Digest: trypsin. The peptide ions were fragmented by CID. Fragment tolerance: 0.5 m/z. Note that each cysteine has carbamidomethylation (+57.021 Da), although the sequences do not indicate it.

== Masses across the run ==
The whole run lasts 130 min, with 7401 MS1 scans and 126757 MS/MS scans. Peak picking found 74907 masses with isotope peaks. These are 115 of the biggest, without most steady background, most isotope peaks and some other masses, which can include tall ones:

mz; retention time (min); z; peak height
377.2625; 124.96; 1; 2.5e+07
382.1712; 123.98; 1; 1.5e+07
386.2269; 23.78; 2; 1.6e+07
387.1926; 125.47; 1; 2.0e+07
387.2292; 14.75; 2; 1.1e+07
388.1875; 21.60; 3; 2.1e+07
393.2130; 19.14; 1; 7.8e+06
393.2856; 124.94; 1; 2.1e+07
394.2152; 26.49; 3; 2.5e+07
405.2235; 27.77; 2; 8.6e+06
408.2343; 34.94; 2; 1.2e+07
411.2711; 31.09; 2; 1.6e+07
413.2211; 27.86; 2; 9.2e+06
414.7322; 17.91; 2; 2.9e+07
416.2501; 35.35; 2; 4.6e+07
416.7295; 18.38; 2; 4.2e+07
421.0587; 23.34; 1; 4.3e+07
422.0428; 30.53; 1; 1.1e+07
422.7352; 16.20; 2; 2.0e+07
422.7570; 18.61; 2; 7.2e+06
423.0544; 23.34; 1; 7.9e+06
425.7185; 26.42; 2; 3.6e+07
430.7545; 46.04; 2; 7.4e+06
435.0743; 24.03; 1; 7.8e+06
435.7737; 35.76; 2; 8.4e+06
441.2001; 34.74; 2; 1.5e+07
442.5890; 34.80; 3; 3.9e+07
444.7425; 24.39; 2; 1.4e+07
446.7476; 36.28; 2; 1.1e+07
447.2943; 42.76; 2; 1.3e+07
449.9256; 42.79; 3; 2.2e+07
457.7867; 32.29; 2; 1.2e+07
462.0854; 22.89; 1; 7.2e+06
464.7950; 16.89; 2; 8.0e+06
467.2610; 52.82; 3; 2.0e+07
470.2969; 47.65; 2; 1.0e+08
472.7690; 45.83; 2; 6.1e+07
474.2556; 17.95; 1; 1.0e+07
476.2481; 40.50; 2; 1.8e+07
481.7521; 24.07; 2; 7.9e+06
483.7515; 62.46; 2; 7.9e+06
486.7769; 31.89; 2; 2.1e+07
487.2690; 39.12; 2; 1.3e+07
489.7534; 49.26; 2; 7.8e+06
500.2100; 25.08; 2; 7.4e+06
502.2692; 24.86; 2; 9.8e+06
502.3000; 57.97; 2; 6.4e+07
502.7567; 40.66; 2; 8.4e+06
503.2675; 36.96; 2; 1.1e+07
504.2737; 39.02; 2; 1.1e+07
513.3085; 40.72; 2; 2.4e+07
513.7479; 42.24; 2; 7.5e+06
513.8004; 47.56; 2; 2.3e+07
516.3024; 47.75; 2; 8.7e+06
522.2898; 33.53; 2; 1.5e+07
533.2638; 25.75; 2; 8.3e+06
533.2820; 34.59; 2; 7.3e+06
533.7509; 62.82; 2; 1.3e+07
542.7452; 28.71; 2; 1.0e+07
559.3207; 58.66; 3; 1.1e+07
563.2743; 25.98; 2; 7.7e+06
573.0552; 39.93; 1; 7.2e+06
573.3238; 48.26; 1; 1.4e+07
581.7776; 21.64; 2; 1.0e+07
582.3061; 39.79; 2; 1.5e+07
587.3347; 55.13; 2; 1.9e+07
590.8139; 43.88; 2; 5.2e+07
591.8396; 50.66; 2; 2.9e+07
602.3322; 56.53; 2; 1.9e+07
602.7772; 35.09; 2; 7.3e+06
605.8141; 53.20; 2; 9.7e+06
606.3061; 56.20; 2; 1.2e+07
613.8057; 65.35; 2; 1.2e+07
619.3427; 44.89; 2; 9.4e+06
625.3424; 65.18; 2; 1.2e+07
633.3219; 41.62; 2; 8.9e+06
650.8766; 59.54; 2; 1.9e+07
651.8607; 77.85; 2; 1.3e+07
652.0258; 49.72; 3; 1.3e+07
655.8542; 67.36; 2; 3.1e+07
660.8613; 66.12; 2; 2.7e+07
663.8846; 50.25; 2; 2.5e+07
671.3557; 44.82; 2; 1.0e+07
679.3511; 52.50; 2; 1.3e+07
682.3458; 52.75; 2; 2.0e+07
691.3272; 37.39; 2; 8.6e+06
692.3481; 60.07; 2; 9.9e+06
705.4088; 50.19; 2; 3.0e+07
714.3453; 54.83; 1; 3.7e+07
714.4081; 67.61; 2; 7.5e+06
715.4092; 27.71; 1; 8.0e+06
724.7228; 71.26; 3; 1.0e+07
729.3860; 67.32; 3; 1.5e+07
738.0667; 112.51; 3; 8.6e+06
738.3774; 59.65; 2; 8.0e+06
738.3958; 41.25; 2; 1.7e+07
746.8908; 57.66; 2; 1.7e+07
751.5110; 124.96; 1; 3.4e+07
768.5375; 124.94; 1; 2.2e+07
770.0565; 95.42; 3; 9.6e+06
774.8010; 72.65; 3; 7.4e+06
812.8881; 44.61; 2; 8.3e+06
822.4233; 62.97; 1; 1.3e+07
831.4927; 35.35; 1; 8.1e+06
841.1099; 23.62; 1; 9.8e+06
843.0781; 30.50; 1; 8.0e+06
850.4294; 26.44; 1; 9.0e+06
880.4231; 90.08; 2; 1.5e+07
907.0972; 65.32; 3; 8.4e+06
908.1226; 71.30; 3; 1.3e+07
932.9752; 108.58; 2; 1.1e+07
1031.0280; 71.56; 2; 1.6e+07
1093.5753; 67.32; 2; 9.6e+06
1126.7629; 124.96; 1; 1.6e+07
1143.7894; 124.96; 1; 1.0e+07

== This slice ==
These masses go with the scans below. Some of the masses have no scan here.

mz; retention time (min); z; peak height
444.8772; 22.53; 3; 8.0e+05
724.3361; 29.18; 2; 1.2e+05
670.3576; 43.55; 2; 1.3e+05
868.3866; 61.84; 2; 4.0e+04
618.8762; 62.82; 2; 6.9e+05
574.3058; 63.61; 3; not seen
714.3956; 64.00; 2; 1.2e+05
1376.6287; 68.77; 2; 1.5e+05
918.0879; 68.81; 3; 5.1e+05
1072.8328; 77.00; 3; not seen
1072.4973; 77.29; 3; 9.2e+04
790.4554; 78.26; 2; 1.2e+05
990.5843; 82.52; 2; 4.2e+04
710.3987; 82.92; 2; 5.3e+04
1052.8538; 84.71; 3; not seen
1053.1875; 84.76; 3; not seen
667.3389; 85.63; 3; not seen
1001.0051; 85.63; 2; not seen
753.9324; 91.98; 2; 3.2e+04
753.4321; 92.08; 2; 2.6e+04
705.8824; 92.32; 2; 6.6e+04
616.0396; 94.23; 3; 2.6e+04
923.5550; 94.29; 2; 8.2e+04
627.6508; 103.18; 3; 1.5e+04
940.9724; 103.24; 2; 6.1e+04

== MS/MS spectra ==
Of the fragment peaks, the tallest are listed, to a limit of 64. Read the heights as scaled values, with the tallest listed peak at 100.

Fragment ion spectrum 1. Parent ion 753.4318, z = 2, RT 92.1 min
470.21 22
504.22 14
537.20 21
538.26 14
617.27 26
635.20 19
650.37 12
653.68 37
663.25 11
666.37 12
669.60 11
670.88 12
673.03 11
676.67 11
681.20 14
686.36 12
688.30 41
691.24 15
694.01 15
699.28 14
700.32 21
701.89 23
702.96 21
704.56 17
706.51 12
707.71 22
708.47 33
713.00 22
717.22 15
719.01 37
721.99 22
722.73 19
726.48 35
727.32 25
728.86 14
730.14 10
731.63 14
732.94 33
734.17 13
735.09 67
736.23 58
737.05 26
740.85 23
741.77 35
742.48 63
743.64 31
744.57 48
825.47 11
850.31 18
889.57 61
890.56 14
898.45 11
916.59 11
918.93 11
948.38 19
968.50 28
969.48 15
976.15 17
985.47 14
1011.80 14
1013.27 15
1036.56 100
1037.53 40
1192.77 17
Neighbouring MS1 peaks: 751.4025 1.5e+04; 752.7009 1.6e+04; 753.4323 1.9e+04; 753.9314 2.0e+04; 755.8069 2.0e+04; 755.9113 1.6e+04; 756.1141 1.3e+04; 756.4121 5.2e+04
Likeliest peptide: AEIGVFFPMIILR (90%)
Ions assigned: y6 (742.48), y7 +F (889.57), y8 +F (1036.56), y10 +GV (1192.77), y11²⁺ +I (653.68), b5 (470.21), b6 +F (617.27), parent-H2O²⁺ (744.57), y6 13C (743.64), y7 13C (890.56), y8 13C (1037.53)

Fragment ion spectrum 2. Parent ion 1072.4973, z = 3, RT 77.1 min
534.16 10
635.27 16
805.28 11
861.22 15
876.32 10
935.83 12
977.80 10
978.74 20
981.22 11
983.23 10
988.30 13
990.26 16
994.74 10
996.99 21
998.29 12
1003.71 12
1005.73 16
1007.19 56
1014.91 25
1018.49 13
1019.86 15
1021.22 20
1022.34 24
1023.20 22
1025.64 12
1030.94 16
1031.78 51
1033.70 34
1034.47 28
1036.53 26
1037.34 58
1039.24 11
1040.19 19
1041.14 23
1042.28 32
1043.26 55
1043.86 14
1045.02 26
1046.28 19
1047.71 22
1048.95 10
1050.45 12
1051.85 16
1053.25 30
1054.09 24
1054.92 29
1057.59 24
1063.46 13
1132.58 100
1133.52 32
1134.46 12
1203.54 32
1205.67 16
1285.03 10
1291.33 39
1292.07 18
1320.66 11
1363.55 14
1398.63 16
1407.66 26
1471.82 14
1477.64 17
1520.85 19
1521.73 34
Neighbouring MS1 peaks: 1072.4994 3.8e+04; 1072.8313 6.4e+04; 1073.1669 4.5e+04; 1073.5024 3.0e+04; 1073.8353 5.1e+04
Likeliest peptide: TFPVSHPDEYSLFFANCAPETAVTMEVR (90%)
Ions assigned: y4 (534.16), y5 +T (635.27), y7 +AV (805.28), y10 +PET (1132.58), y11 +A (1203.54), y12 +C (1363.55), y13 +N (1477.64), y17²⁺ (978.74), y18²⁺ +S (1022.34), b13 (1520.85), b17²⁺ (1007.19), b18²⁺ +A (1042.28), b23²⁺ (1291.33), b26²⁺ +TME (1471.82), y9-NH3 (1018.49), b18-H2O²⁺ (1033.70), y10 13C (1133.52)

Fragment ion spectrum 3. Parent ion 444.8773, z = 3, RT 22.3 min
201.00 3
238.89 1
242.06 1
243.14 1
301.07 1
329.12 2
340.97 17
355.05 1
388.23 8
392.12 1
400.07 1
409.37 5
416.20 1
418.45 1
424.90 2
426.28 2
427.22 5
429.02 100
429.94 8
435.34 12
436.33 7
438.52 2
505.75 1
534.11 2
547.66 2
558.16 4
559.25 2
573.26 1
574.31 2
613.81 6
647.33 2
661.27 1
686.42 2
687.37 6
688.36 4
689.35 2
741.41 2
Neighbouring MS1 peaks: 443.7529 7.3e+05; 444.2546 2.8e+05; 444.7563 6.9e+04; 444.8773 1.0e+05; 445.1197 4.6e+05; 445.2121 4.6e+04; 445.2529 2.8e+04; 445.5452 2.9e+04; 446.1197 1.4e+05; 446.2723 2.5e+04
Likeliest peptide: no peptide assigned

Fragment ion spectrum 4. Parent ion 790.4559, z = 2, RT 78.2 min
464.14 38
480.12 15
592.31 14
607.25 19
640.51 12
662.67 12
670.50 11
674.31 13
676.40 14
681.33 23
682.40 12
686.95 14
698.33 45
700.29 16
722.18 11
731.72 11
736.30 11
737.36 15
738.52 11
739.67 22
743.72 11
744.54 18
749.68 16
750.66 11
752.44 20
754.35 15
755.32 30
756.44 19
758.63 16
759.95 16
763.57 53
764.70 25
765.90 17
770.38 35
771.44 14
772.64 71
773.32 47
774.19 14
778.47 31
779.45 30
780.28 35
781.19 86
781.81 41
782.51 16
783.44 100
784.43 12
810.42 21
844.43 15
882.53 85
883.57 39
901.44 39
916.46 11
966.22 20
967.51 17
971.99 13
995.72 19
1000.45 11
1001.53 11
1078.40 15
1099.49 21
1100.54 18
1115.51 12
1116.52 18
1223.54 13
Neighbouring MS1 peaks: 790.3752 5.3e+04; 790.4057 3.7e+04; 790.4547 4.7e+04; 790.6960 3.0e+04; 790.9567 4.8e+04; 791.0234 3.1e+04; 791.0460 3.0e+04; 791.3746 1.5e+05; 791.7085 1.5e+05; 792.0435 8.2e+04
Likeliest peptide: DIGANNLVPIEIALK (85%)
Ions assigned: y7 (783.44), y8 +V (882.53), y9 +L (995.72), y11 +NN (1223.54), y13²⁺ +GA (676.40), b7 (698.33), b7-NH3 (681.33), parent-H2O²⁺ (781.19), b7-NH3 13C (682.40), y7 13C (784.43), y8 13C (883.57)

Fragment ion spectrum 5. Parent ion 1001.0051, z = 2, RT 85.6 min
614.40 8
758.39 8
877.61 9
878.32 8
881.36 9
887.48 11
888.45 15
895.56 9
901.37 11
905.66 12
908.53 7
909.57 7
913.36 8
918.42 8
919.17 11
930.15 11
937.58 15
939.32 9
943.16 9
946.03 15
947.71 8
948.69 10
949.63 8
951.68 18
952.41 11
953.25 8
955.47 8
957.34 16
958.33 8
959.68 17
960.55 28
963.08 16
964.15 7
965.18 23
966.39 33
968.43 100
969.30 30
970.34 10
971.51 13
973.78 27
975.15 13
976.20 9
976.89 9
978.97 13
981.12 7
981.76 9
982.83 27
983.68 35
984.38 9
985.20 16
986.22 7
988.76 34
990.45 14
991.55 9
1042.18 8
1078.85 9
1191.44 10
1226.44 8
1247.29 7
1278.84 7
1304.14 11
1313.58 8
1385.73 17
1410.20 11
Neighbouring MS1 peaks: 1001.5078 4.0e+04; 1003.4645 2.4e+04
Likeliest peptide: GFAYVEFVEAEAIQEAVK selected as M+1 (65%)
Ions assigned: y7 (758.39), y8 +E (887.48), b8 (913.36), b12 (1313.58), b8-H2O (895.56)

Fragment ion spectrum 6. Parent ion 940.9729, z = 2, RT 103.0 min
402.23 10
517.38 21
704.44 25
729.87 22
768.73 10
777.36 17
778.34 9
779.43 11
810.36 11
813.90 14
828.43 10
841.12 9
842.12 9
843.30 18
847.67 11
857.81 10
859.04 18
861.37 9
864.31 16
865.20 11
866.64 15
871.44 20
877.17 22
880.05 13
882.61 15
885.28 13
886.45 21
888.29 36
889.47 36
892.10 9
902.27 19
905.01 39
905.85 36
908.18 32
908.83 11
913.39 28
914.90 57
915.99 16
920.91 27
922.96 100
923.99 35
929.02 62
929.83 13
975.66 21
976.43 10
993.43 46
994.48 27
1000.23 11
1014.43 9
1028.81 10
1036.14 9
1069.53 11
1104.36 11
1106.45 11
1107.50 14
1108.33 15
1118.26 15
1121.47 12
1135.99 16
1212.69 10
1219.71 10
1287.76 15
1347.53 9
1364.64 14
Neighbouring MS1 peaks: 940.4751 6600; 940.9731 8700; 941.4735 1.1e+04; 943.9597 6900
Likeliest peptide: NFLDGDLIESFLDLNR (99%)
Ions assigned: y3 +LNR (402.23), y4 +D (517.38), y6 +FL (777.36), y7 +S (864.31), y8 +E (993.43), y9 +I (1106.45), y10 +L (1219.71), y14²⁺ (810.36), b8 (888.29), b10 +ES (1104.36), b12 +FL (1364.64), b8-NH3 (871.44), b12-NH3 (1347.53), y6 13C (778.34), y7 13C (865.20), y8 13C (994.48)

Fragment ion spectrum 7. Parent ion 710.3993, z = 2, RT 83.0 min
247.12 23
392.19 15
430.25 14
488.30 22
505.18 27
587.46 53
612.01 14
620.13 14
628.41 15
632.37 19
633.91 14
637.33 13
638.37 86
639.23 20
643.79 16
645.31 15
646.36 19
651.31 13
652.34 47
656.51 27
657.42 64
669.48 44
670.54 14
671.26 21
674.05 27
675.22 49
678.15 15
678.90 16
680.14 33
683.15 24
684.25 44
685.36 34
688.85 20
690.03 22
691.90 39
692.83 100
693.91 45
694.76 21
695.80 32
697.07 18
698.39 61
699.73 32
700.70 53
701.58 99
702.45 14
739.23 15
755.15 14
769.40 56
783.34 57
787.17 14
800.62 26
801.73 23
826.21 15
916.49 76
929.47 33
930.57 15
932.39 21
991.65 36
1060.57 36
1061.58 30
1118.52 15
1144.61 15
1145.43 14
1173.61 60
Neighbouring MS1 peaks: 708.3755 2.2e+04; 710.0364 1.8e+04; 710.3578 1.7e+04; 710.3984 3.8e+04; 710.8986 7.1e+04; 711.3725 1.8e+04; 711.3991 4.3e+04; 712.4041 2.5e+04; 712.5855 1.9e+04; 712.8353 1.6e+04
Likeliest peptide: FVLMENVVDILK (98%)
Ions assigned: y4 (488.30), y7 +NVV (800.62), y8 +E (929.47), y9 +M (1060.57), y10 +L (1173.61), b2 +FV (247.12), b5 +LME (620.13), b8 +NVV (932.39), y5 or y10²⁺ (587.46), parent-H2O²⁺ (701.58), y8 13C (930.57), y9 13C (1061.58)

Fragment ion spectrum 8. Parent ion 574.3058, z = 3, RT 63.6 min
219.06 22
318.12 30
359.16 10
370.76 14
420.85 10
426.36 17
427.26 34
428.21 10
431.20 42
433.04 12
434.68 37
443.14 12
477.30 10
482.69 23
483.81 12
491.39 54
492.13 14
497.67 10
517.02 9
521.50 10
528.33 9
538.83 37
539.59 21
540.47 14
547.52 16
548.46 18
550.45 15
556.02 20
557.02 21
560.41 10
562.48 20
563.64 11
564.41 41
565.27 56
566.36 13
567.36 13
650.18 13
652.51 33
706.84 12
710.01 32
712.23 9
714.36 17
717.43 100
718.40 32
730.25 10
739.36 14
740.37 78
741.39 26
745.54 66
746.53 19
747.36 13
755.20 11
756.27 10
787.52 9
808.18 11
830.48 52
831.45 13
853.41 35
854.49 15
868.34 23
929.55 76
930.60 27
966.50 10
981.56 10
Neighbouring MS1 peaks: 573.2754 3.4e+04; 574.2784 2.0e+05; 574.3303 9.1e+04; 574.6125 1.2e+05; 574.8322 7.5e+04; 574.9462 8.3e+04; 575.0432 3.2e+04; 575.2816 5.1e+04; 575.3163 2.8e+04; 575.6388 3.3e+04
Likeliest peptide: none found

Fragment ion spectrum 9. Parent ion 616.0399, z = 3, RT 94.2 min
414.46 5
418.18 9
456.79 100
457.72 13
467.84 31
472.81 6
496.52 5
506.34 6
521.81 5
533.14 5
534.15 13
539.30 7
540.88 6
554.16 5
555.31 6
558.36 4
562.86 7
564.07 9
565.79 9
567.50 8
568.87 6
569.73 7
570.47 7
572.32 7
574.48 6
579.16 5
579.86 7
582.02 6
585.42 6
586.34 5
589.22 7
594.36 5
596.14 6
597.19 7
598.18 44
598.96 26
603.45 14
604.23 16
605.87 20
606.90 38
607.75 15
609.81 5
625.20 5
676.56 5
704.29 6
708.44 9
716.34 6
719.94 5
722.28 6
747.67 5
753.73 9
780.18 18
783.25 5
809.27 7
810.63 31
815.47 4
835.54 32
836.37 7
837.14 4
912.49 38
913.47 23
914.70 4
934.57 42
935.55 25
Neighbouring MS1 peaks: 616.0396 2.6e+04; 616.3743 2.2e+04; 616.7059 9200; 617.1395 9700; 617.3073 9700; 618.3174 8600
Likeliest peptide: LILVDPALVPVLDEALR (99%)
Ions assigned: y5 (603.45), y6 +L (716.34), y7 +V (815.47), y8 +P (912.49), y8²⁺ (456.79), y11²⁺ +ALV (598.18), y14²⁺ +VDP (753.73), y15²⁺ +L (810.63), b8 (835.54), b8²⁺ (418.18), b9 +V (934.57), b9²⁺ (467.84), b11²⁺ +PV (565.79), b15²⁺ (780.18), b8 13C (836.37), y8 13C (913.47), b9 13C (935.55)

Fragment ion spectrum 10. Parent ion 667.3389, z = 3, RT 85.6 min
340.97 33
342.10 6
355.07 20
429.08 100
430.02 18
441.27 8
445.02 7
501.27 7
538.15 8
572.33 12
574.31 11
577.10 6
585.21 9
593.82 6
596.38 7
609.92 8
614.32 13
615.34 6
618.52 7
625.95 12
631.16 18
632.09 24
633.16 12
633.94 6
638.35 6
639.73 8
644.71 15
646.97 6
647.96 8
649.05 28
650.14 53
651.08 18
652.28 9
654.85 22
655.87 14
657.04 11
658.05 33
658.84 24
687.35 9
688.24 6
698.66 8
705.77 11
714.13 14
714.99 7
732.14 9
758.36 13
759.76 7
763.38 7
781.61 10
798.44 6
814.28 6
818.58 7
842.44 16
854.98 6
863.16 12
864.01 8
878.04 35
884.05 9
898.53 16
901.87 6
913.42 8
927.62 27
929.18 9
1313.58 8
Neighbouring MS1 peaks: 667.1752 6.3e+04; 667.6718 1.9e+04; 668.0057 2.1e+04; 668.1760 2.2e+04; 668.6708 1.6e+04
Likeliest peptide: GFAYVEFVEAEAIQEAVK (99%)
Ions assigned: y5 (574.31), y6 +I (687.35), y7 +A (758.36), y11²⁺ (593.82), y13²⁺ +EF (732.14), y14²⁺ +V (781.61), y15²⁺ +Y (863.16), y16²⁺ +A (898.53), b5 (538.15), b7 +EF (814.28), b8 +V (913.42), b12 (1313.58), b13²⁺ +I (714.13), b15²⁺ +QE (842.44), b16²⁺ +A (878.04), b17²⁺ +V (927.62)

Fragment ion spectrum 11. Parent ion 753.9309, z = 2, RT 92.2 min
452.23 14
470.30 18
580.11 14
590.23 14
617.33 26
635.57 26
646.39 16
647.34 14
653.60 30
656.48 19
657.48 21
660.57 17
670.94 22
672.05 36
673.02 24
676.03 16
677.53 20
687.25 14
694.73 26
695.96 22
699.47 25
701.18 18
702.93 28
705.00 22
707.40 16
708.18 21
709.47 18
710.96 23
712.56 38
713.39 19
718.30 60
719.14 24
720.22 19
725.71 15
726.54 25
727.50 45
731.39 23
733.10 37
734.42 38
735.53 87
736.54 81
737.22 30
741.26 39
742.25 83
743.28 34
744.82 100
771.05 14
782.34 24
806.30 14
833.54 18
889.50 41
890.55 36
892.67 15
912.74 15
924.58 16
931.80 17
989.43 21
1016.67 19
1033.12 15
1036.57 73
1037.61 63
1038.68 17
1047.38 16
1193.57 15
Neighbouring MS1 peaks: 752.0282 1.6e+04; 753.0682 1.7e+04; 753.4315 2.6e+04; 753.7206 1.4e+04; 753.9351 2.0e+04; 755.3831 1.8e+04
Likeliest peptide: AEIGVFFPMIILR selected as M+1 (45%)
Ions assigned: y6 (742.25), y7 +F (889.50), y8 +F (1036.57), y11²⁺ +IGV (653.60), y12²⁺ +E (718.30), b5 (470.30), b6 +F (617.33), b5-H2O (452.23), parent-H2O²⁺ (744.82), y6 13C (743.28)

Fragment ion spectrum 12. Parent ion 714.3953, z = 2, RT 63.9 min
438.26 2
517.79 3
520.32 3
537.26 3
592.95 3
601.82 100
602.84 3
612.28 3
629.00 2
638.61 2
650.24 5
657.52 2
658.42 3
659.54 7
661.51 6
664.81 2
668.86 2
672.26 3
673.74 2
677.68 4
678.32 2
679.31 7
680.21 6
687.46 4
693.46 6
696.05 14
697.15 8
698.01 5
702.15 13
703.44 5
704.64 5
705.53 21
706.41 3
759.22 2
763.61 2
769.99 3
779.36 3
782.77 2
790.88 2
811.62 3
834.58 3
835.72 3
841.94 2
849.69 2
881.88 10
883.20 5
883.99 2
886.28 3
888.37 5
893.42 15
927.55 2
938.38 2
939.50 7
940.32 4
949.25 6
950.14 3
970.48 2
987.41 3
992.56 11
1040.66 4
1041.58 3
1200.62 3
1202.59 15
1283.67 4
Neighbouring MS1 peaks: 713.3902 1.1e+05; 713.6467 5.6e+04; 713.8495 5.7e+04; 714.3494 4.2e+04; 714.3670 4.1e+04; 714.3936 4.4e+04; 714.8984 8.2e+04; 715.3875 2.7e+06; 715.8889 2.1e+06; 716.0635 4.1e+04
Likeliest peptide: QVAAAVETLEGALR (90%)
Ions assigned: y6 (658.42), y12 (1200.62), y9-NH3 (970.48), y10-H2O (1040.66), parent-H2O²⁺ (705.53)

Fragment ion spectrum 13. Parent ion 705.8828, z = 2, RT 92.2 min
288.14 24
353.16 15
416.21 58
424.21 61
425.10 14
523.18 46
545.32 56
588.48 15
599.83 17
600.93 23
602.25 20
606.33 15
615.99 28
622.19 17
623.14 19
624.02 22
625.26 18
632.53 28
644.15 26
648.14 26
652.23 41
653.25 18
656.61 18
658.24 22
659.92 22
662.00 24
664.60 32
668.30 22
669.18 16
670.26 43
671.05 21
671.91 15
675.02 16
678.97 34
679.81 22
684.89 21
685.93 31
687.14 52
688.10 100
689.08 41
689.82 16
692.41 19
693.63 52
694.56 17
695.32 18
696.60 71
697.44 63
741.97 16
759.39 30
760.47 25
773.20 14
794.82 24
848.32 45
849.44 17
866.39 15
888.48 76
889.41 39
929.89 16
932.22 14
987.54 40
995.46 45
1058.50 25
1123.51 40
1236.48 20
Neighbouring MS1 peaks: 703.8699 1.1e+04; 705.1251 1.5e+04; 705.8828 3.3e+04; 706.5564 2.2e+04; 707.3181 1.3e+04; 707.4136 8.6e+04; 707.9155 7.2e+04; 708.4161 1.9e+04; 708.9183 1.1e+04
Likeliest peptide: [-17.0265]-QVAAAVETLEGALR (99%)
Ions assigned: y2 +LR (288.14), y4 +GA (416.21), y5 +E (545.32), y6 +L (658.24), y7 +T (759.39), y8 +E (888.48), y9 +V (987.54), y10 +A (1058.50), y12²⁺ +AA (600.93), b4 (353.16), b5 +A (424.21), b6 +V (523.18), b7 +E (652.23), b9 +TL (866.39), b10 +E (995.46), b12 +GA (1123.51), b13 +L (1236.48), parent-H2O²⁺ (696.60), b5 13C (425.10), b7 13C (653.25), y8 13C (889.41)

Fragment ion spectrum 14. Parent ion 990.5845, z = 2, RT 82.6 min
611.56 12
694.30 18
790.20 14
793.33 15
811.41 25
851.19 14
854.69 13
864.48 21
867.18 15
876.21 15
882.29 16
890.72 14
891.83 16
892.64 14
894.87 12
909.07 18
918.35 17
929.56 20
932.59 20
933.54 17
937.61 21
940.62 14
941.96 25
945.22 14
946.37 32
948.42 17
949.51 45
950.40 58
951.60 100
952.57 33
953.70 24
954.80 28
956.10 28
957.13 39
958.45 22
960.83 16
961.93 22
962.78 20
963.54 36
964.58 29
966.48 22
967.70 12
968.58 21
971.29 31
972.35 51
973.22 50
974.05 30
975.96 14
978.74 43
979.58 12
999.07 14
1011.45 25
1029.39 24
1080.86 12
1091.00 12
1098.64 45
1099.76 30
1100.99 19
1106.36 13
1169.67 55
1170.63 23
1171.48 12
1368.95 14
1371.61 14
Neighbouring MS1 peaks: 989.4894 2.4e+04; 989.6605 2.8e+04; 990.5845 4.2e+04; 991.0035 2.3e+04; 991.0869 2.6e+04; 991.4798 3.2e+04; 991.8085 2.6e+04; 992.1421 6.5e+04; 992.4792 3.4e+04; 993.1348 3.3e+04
Likeliest peptide: QNVAVVTVAFPATPLLLAR (90%)
Ions assigned: y9 (951.60), y10 +F (1098.64), y11 +A (1169.67), b8 (811.41), b7-H2O (694.30), b9-H2O (864.48), b10-H2O (1011.45), y9 13C (952.57), y10 13C (1099.76), y11 13C (1170.63)

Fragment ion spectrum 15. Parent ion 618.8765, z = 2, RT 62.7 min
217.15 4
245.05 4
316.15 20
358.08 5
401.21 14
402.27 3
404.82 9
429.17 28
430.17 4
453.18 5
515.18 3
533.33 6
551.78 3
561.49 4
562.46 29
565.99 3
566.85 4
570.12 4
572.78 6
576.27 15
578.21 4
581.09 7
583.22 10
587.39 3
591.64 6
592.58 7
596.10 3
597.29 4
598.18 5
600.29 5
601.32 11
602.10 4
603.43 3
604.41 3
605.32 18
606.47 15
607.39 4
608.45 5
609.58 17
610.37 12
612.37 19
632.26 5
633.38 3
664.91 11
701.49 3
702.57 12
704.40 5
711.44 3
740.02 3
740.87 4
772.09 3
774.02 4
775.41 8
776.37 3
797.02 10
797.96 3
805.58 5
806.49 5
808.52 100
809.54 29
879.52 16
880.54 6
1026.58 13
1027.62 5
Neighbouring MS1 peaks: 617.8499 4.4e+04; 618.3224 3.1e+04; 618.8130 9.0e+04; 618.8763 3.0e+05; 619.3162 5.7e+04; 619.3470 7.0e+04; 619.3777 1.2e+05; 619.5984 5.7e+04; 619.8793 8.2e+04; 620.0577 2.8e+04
Likeliest peptide: LPFAPVPLVQR (99%)
Ions assigned: y3 +VQR (402.27), y4 +L (515.18), y5 +P (612.37), y6 +V (711.44), y7 +P (808.52), y7²⁺ (404.82), y8 +A (879.52), y9 +F (1026.58), y10²⁺ +P (562.46), b4 (429.17), b7-H2O (704.40), a4 (401.21), b4 13C (430.17), y7 13C (809.54), y8 13C (880.54), y9 13C (1027.62)

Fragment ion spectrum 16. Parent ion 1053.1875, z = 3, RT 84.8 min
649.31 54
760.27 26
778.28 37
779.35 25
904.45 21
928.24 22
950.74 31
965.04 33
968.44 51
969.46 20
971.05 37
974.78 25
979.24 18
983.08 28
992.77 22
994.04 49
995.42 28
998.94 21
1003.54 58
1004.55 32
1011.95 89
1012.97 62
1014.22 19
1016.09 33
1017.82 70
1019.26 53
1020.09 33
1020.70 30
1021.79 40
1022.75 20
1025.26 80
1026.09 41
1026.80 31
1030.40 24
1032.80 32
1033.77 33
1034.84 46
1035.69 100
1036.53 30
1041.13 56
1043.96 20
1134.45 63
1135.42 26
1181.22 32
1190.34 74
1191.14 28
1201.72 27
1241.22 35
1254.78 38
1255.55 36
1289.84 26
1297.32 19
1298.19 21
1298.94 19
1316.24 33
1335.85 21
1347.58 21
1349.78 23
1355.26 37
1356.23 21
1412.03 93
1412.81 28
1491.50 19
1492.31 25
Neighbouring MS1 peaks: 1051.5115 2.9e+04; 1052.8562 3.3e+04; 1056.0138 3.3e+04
Likeliest peptide: VHQVVLPEDAVDYETLTLDQIESNICR selected as M+1 (98%)
Ions assigned: y5 (649.31), y6 +E (778.28), y8 +QI (1019.26), y9 +D (1134.45), y15²⁺ (928.24), y17²⁺ +VD (1034.84), y21²⁺ (1241.22), y23²⁺ +VL (1347.58), b18²⁺ (1011.95), b21²⁺ +DQI (1190.34), b22²⁺ +E (1254.78), b24²⁺ +SN (1355.26), b25²⁺ +I (1412.03), b26²⁺ +C (1491.50), y6-H2O (760.27), y8 13C (1020.09), y9 13C (1135.42)

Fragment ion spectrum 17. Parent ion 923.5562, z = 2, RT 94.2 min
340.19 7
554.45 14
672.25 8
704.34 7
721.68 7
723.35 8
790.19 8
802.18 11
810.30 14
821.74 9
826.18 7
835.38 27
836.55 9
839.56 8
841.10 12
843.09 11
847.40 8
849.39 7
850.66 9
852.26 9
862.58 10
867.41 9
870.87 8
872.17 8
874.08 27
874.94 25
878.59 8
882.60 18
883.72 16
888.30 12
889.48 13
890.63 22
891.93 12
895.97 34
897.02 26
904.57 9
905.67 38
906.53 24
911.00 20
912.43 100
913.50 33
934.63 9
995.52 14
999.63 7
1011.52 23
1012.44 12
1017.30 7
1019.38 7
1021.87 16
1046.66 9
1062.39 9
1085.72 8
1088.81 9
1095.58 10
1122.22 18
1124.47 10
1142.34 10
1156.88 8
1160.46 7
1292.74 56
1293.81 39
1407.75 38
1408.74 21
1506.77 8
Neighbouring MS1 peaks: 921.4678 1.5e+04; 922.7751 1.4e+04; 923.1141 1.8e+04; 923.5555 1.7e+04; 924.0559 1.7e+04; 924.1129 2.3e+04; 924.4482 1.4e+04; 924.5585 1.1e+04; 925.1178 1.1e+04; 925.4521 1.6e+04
The same neutral mass as scan 9, at another charge and at about the same time. Shared peaks include scan 9's b8, b9 and y8.
Likeliest peptide: LILVDPALVPVLDEALR (99%)
Ions assigned: y8 (912.43), y9 +V (1011.52), y10 +L (1124.47), y12 +PA (1292.74), y13 +D (1407.75), y14 +V (1506.77), b3 +LIL (340.19), b5 +VD (554.45), b8 +PAL (835.38), b9 +V (934.63), b8 13C (836.55), y8 13C (913.50), y9 13C (1012.44), y12 13C (1293.81), y13 13C (1408.74)

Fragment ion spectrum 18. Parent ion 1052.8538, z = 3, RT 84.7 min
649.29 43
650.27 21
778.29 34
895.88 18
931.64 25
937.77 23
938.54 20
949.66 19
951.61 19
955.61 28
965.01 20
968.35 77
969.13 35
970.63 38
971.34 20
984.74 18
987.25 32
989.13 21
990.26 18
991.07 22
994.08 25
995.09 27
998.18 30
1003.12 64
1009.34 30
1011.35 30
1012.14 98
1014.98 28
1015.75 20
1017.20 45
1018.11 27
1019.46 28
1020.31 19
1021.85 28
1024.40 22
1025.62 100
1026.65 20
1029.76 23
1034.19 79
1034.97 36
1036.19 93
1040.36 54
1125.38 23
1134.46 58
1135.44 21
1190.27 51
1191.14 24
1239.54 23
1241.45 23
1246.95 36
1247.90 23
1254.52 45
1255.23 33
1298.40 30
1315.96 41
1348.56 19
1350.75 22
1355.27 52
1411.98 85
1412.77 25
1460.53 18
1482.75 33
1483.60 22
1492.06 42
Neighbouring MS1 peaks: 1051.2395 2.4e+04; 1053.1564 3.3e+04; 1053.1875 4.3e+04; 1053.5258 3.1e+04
Likeliest peptide: VHQVVLPEDAVDYETLTLDQIESNICR (99%)
Ions assigned: y5 (649.29), y6 +E (778.29), y8 +QI (1019.46), y9 +D (1134.46), y11 +TL (1348.56), y21²⁺ (1241.45), y25²⁺ (1460.53), b17²⁺ (955.61), b18²⁺ +L (1012.14), b21²⁺ +DQI (1190.27), b22²⁺ +E (1254.52), b23²⁺ +S (1298.40), b24²⁺ +N (1355.27), b25²⁺ +I (1411.98), b26²⁺ +C (1492.06), b16-H2O²⁺ (895.88), y5 13C (650.27), y8 13C (1020.31), y9 13C (1135.44)

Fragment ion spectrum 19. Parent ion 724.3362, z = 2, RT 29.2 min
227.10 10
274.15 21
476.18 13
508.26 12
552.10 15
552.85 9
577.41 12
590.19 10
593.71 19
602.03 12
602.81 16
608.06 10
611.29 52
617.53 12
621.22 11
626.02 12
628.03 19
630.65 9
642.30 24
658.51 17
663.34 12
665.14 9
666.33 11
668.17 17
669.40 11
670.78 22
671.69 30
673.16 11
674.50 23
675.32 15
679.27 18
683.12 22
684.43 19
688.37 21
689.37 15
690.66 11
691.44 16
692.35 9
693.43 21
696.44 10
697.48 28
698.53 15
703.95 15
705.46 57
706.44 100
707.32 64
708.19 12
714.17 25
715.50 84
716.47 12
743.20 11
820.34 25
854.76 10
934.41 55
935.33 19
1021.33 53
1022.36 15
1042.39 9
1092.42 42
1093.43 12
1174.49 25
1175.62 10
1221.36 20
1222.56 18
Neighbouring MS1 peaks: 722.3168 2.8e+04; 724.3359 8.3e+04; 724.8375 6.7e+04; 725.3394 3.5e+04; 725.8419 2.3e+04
Likeliest peptide: DDDKGLAQESDVR (90%)
Ions assigned: y2 +VR (274.15), y4 +SD (476.18), y10²⁺ (552.10), b11 (1174.49), b10-NH3 (1042.39), parent-H2O²⁺ (715.50), b11 13C (1175.62)

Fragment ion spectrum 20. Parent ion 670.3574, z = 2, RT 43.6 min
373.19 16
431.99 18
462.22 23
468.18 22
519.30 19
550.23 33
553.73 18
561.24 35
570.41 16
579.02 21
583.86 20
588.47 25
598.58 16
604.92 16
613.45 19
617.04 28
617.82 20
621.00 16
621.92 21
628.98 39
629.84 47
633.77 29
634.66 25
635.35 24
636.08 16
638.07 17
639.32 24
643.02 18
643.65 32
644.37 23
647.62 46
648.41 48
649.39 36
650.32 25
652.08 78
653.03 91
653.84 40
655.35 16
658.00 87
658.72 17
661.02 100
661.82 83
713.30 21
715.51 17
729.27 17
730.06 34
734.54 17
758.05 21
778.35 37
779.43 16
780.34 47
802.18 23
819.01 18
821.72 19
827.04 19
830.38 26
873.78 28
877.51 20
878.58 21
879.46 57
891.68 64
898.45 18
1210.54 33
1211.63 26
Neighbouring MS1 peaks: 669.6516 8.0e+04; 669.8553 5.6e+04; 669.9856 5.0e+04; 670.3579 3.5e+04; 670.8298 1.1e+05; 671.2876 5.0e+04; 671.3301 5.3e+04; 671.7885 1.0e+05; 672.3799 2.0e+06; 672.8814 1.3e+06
Likeliest peptide: KGEFVEYIPTR selected as M+1 (70%)
Ions assigned: y3 +PTR (373.19), y6 +EYI (778.35), y7 +V (877.51), y10 +GEF (1210.54), b4 (462.22), b5 +V (561.24), y4-H2O (468.18), parent-H2O²⁺ (661.02), y6 13C (779.43), y10 13C (1211.63)

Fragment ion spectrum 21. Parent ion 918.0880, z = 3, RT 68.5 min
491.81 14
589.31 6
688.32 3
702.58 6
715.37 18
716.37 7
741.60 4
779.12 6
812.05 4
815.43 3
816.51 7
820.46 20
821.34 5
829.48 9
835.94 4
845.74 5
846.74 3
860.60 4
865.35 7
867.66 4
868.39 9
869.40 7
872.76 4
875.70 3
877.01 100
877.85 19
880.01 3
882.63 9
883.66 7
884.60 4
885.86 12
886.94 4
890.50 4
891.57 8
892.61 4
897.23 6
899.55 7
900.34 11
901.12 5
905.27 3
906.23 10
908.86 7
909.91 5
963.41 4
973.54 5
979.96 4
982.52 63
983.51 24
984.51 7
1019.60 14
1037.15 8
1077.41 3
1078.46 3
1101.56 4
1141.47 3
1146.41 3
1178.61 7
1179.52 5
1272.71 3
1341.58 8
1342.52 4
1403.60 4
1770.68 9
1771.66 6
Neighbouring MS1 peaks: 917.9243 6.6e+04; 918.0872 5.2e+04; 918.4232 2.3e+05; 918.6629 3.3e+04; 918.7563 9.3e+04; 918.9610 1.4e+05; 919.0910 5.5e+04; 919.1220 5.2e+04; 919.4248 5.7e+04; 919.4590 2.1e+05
Likeliest peptide: EGTYENTEGCTQWTIPAVPTVGDAR (90%)
Ions assigned: y7 (715.37), y10 +PAV (982.52), y10²⁺ (491.81), b10 (1141.47), b14²⁺ (829.48), b15 +I (1770.68), b15²⁺ (885.86), b18²⁺ +PAV (1019.60), y9-NH3 (868.39), y12-H2O (1178.61), b9-H2O (963.41), b14-H2O²⁺ (820.46), b15-H2O²⁺ (877.01), y17-H2O²⁺ or b8-H2O (906.23), y7 13C (716.37), y10 13C (983.51), y12-H2O 13C (1179.52), b15 13C (1771.66)

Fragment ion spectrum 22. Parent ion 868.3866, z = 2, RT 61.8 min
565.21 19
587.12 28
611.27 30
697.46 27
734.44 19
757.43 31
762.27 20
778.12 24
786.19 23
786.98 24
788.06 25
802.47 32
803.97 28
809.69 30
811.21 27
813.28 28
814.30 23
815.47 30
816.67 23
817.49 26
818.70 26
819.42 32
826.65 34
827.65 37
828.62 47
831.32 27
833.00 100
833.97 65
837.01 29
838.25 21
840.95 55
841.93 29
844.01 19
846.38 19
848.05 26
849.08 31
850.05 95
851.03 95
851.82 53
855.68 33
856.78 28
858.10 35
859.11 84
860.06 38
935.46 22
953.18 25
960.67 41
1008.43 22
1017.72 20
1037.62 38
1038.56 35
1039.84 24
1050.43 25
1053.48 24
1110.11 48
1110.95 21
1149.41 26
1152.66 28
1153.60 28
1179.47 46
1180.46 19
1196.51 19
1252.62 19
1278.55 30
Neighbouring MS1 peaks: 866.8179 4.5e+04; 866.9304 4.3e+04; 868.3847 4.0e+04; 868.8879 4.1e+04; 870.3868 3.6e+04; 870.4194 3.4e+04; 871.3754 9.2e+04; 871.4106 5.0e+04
Likeliest peptide: VNLMVEN[+0.9840]GCMPDLDK (98%)
Ions assigned: y5 (587.12), y8 +GCM (935.46), y9 +N[+0.9840] (1050.43), y10 +E (1179.47), y11 +V (1278.55), b10 (1149.41), parent-H2O²⁺ (859.11), y10 13C (1180.46)

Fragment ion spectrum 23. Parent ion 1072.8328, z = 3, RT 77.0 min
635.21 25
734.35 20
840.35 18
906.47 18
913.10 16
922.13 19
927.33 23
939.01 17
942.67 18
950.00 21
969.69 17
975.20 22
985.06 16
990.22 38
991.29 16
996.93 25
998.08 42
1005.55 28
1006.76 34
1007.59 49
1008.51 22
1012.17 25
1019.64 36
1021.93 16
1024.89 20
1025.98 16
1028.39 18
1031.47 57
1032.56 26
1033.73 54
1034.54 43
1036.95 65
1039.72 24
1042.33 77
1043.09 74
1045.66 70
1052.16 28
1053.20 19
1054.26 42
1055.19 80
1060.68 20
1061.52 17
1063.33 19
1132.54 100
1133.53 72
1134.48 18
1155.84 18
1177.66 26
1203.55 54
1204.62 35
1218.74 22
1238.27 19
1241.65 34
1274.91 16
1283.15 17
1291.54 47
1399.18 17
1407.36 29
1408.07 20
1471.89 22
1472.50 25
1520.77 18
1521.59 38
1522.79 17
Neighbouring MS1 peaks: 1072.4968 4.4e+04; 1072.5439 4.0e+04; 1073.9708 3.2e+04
Likeliest peptide: TFPVSHPDEYSLFFANCAPETAVTMEVR selected as M+1 (90%)
Ions assigned: y5 (635.21), y6 +V (734.35), y8 +TA (906.47), y10 +PE (1132.54), y11 +A (1203.55), y16²⁺ (922.13), y18²⁺ +SL (1021.93), y26³⁺ (990.22), b13 (1520.77), b16²⁺ +FAN (927.33), b17²⁺ +C (1006.76), b18²⁺ +A (1042.33), b20²⁺ +PE (1155.84), b22²⁺ +TA (1241.65), b23²⁺ +V (1291.54), b25²⁺ +TM (1407.36), b26²⁺ +E (1471.89), b27²⁺ +V (1521.59), b17-H2O²⁺ (998.08), y10 13C (1133.53), y11 13C (1204.62)

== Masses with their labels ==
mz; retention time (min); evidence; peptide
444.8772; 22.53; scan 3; unknown
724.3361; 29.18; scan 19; DDDKGLAQESDVR
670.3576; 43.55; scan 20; KGEFVEYIPTR selected as M+1 (uncertain)
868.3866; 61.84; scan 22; VNLMVEN[+0.9840]GCMPDLDK
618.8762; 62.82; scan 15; LPFAPVPLVQR
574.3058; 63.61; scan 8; unknown
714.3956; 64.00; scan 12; QVAAAVETLEGALR
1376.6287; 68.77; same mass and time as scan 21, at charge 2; EGTYENTEGCTQWTIPAVPTVGDAR
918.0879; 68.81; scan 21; EGTYENTEGCTQWTIPAVPTVGDAR
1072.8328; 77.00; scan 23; TFPVSHPDEYSLFFANCAPETAVTMEVR selected as M+1
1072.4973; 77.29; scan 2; TFPVSHPDEYSLFFANCAPETAVTMEVR
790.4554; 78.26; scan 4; DIGANNLVPIEIALK
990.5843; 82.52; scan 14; QNVAVVTVAFPATPLLLAR
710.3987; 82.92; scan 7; FVLMENVVDILK
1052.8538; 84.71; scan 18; VHQVVLPEDAVDYETLTLDQIESNICR
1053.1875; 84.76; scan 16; VHQVVLPEDAVDYETLTLDQIESNICR selected as M+1
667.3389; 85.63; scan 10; GFAYVEFVEAEAIQEAVK
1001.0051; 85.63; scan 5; GFAYVEFVEAEAIQEAVK selected as M+1 (uncertain)
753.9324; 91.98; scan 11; AEIGVFFPMIILR selected as M+1 (only a guess)
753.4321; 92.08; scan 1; AEIGVFFPMIILR
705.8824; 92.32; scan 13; [-17.0265]-QVAAAVETLEGALR
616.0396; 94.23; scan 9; LILVDPALVPVLDEALR
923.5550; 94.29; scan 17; LILVDPALVPVLDEALR
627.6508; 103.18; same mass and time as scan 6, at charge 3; NFLDGDLIESFLDLNR
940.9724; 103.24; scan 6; NFLDGDLIESFLDLNR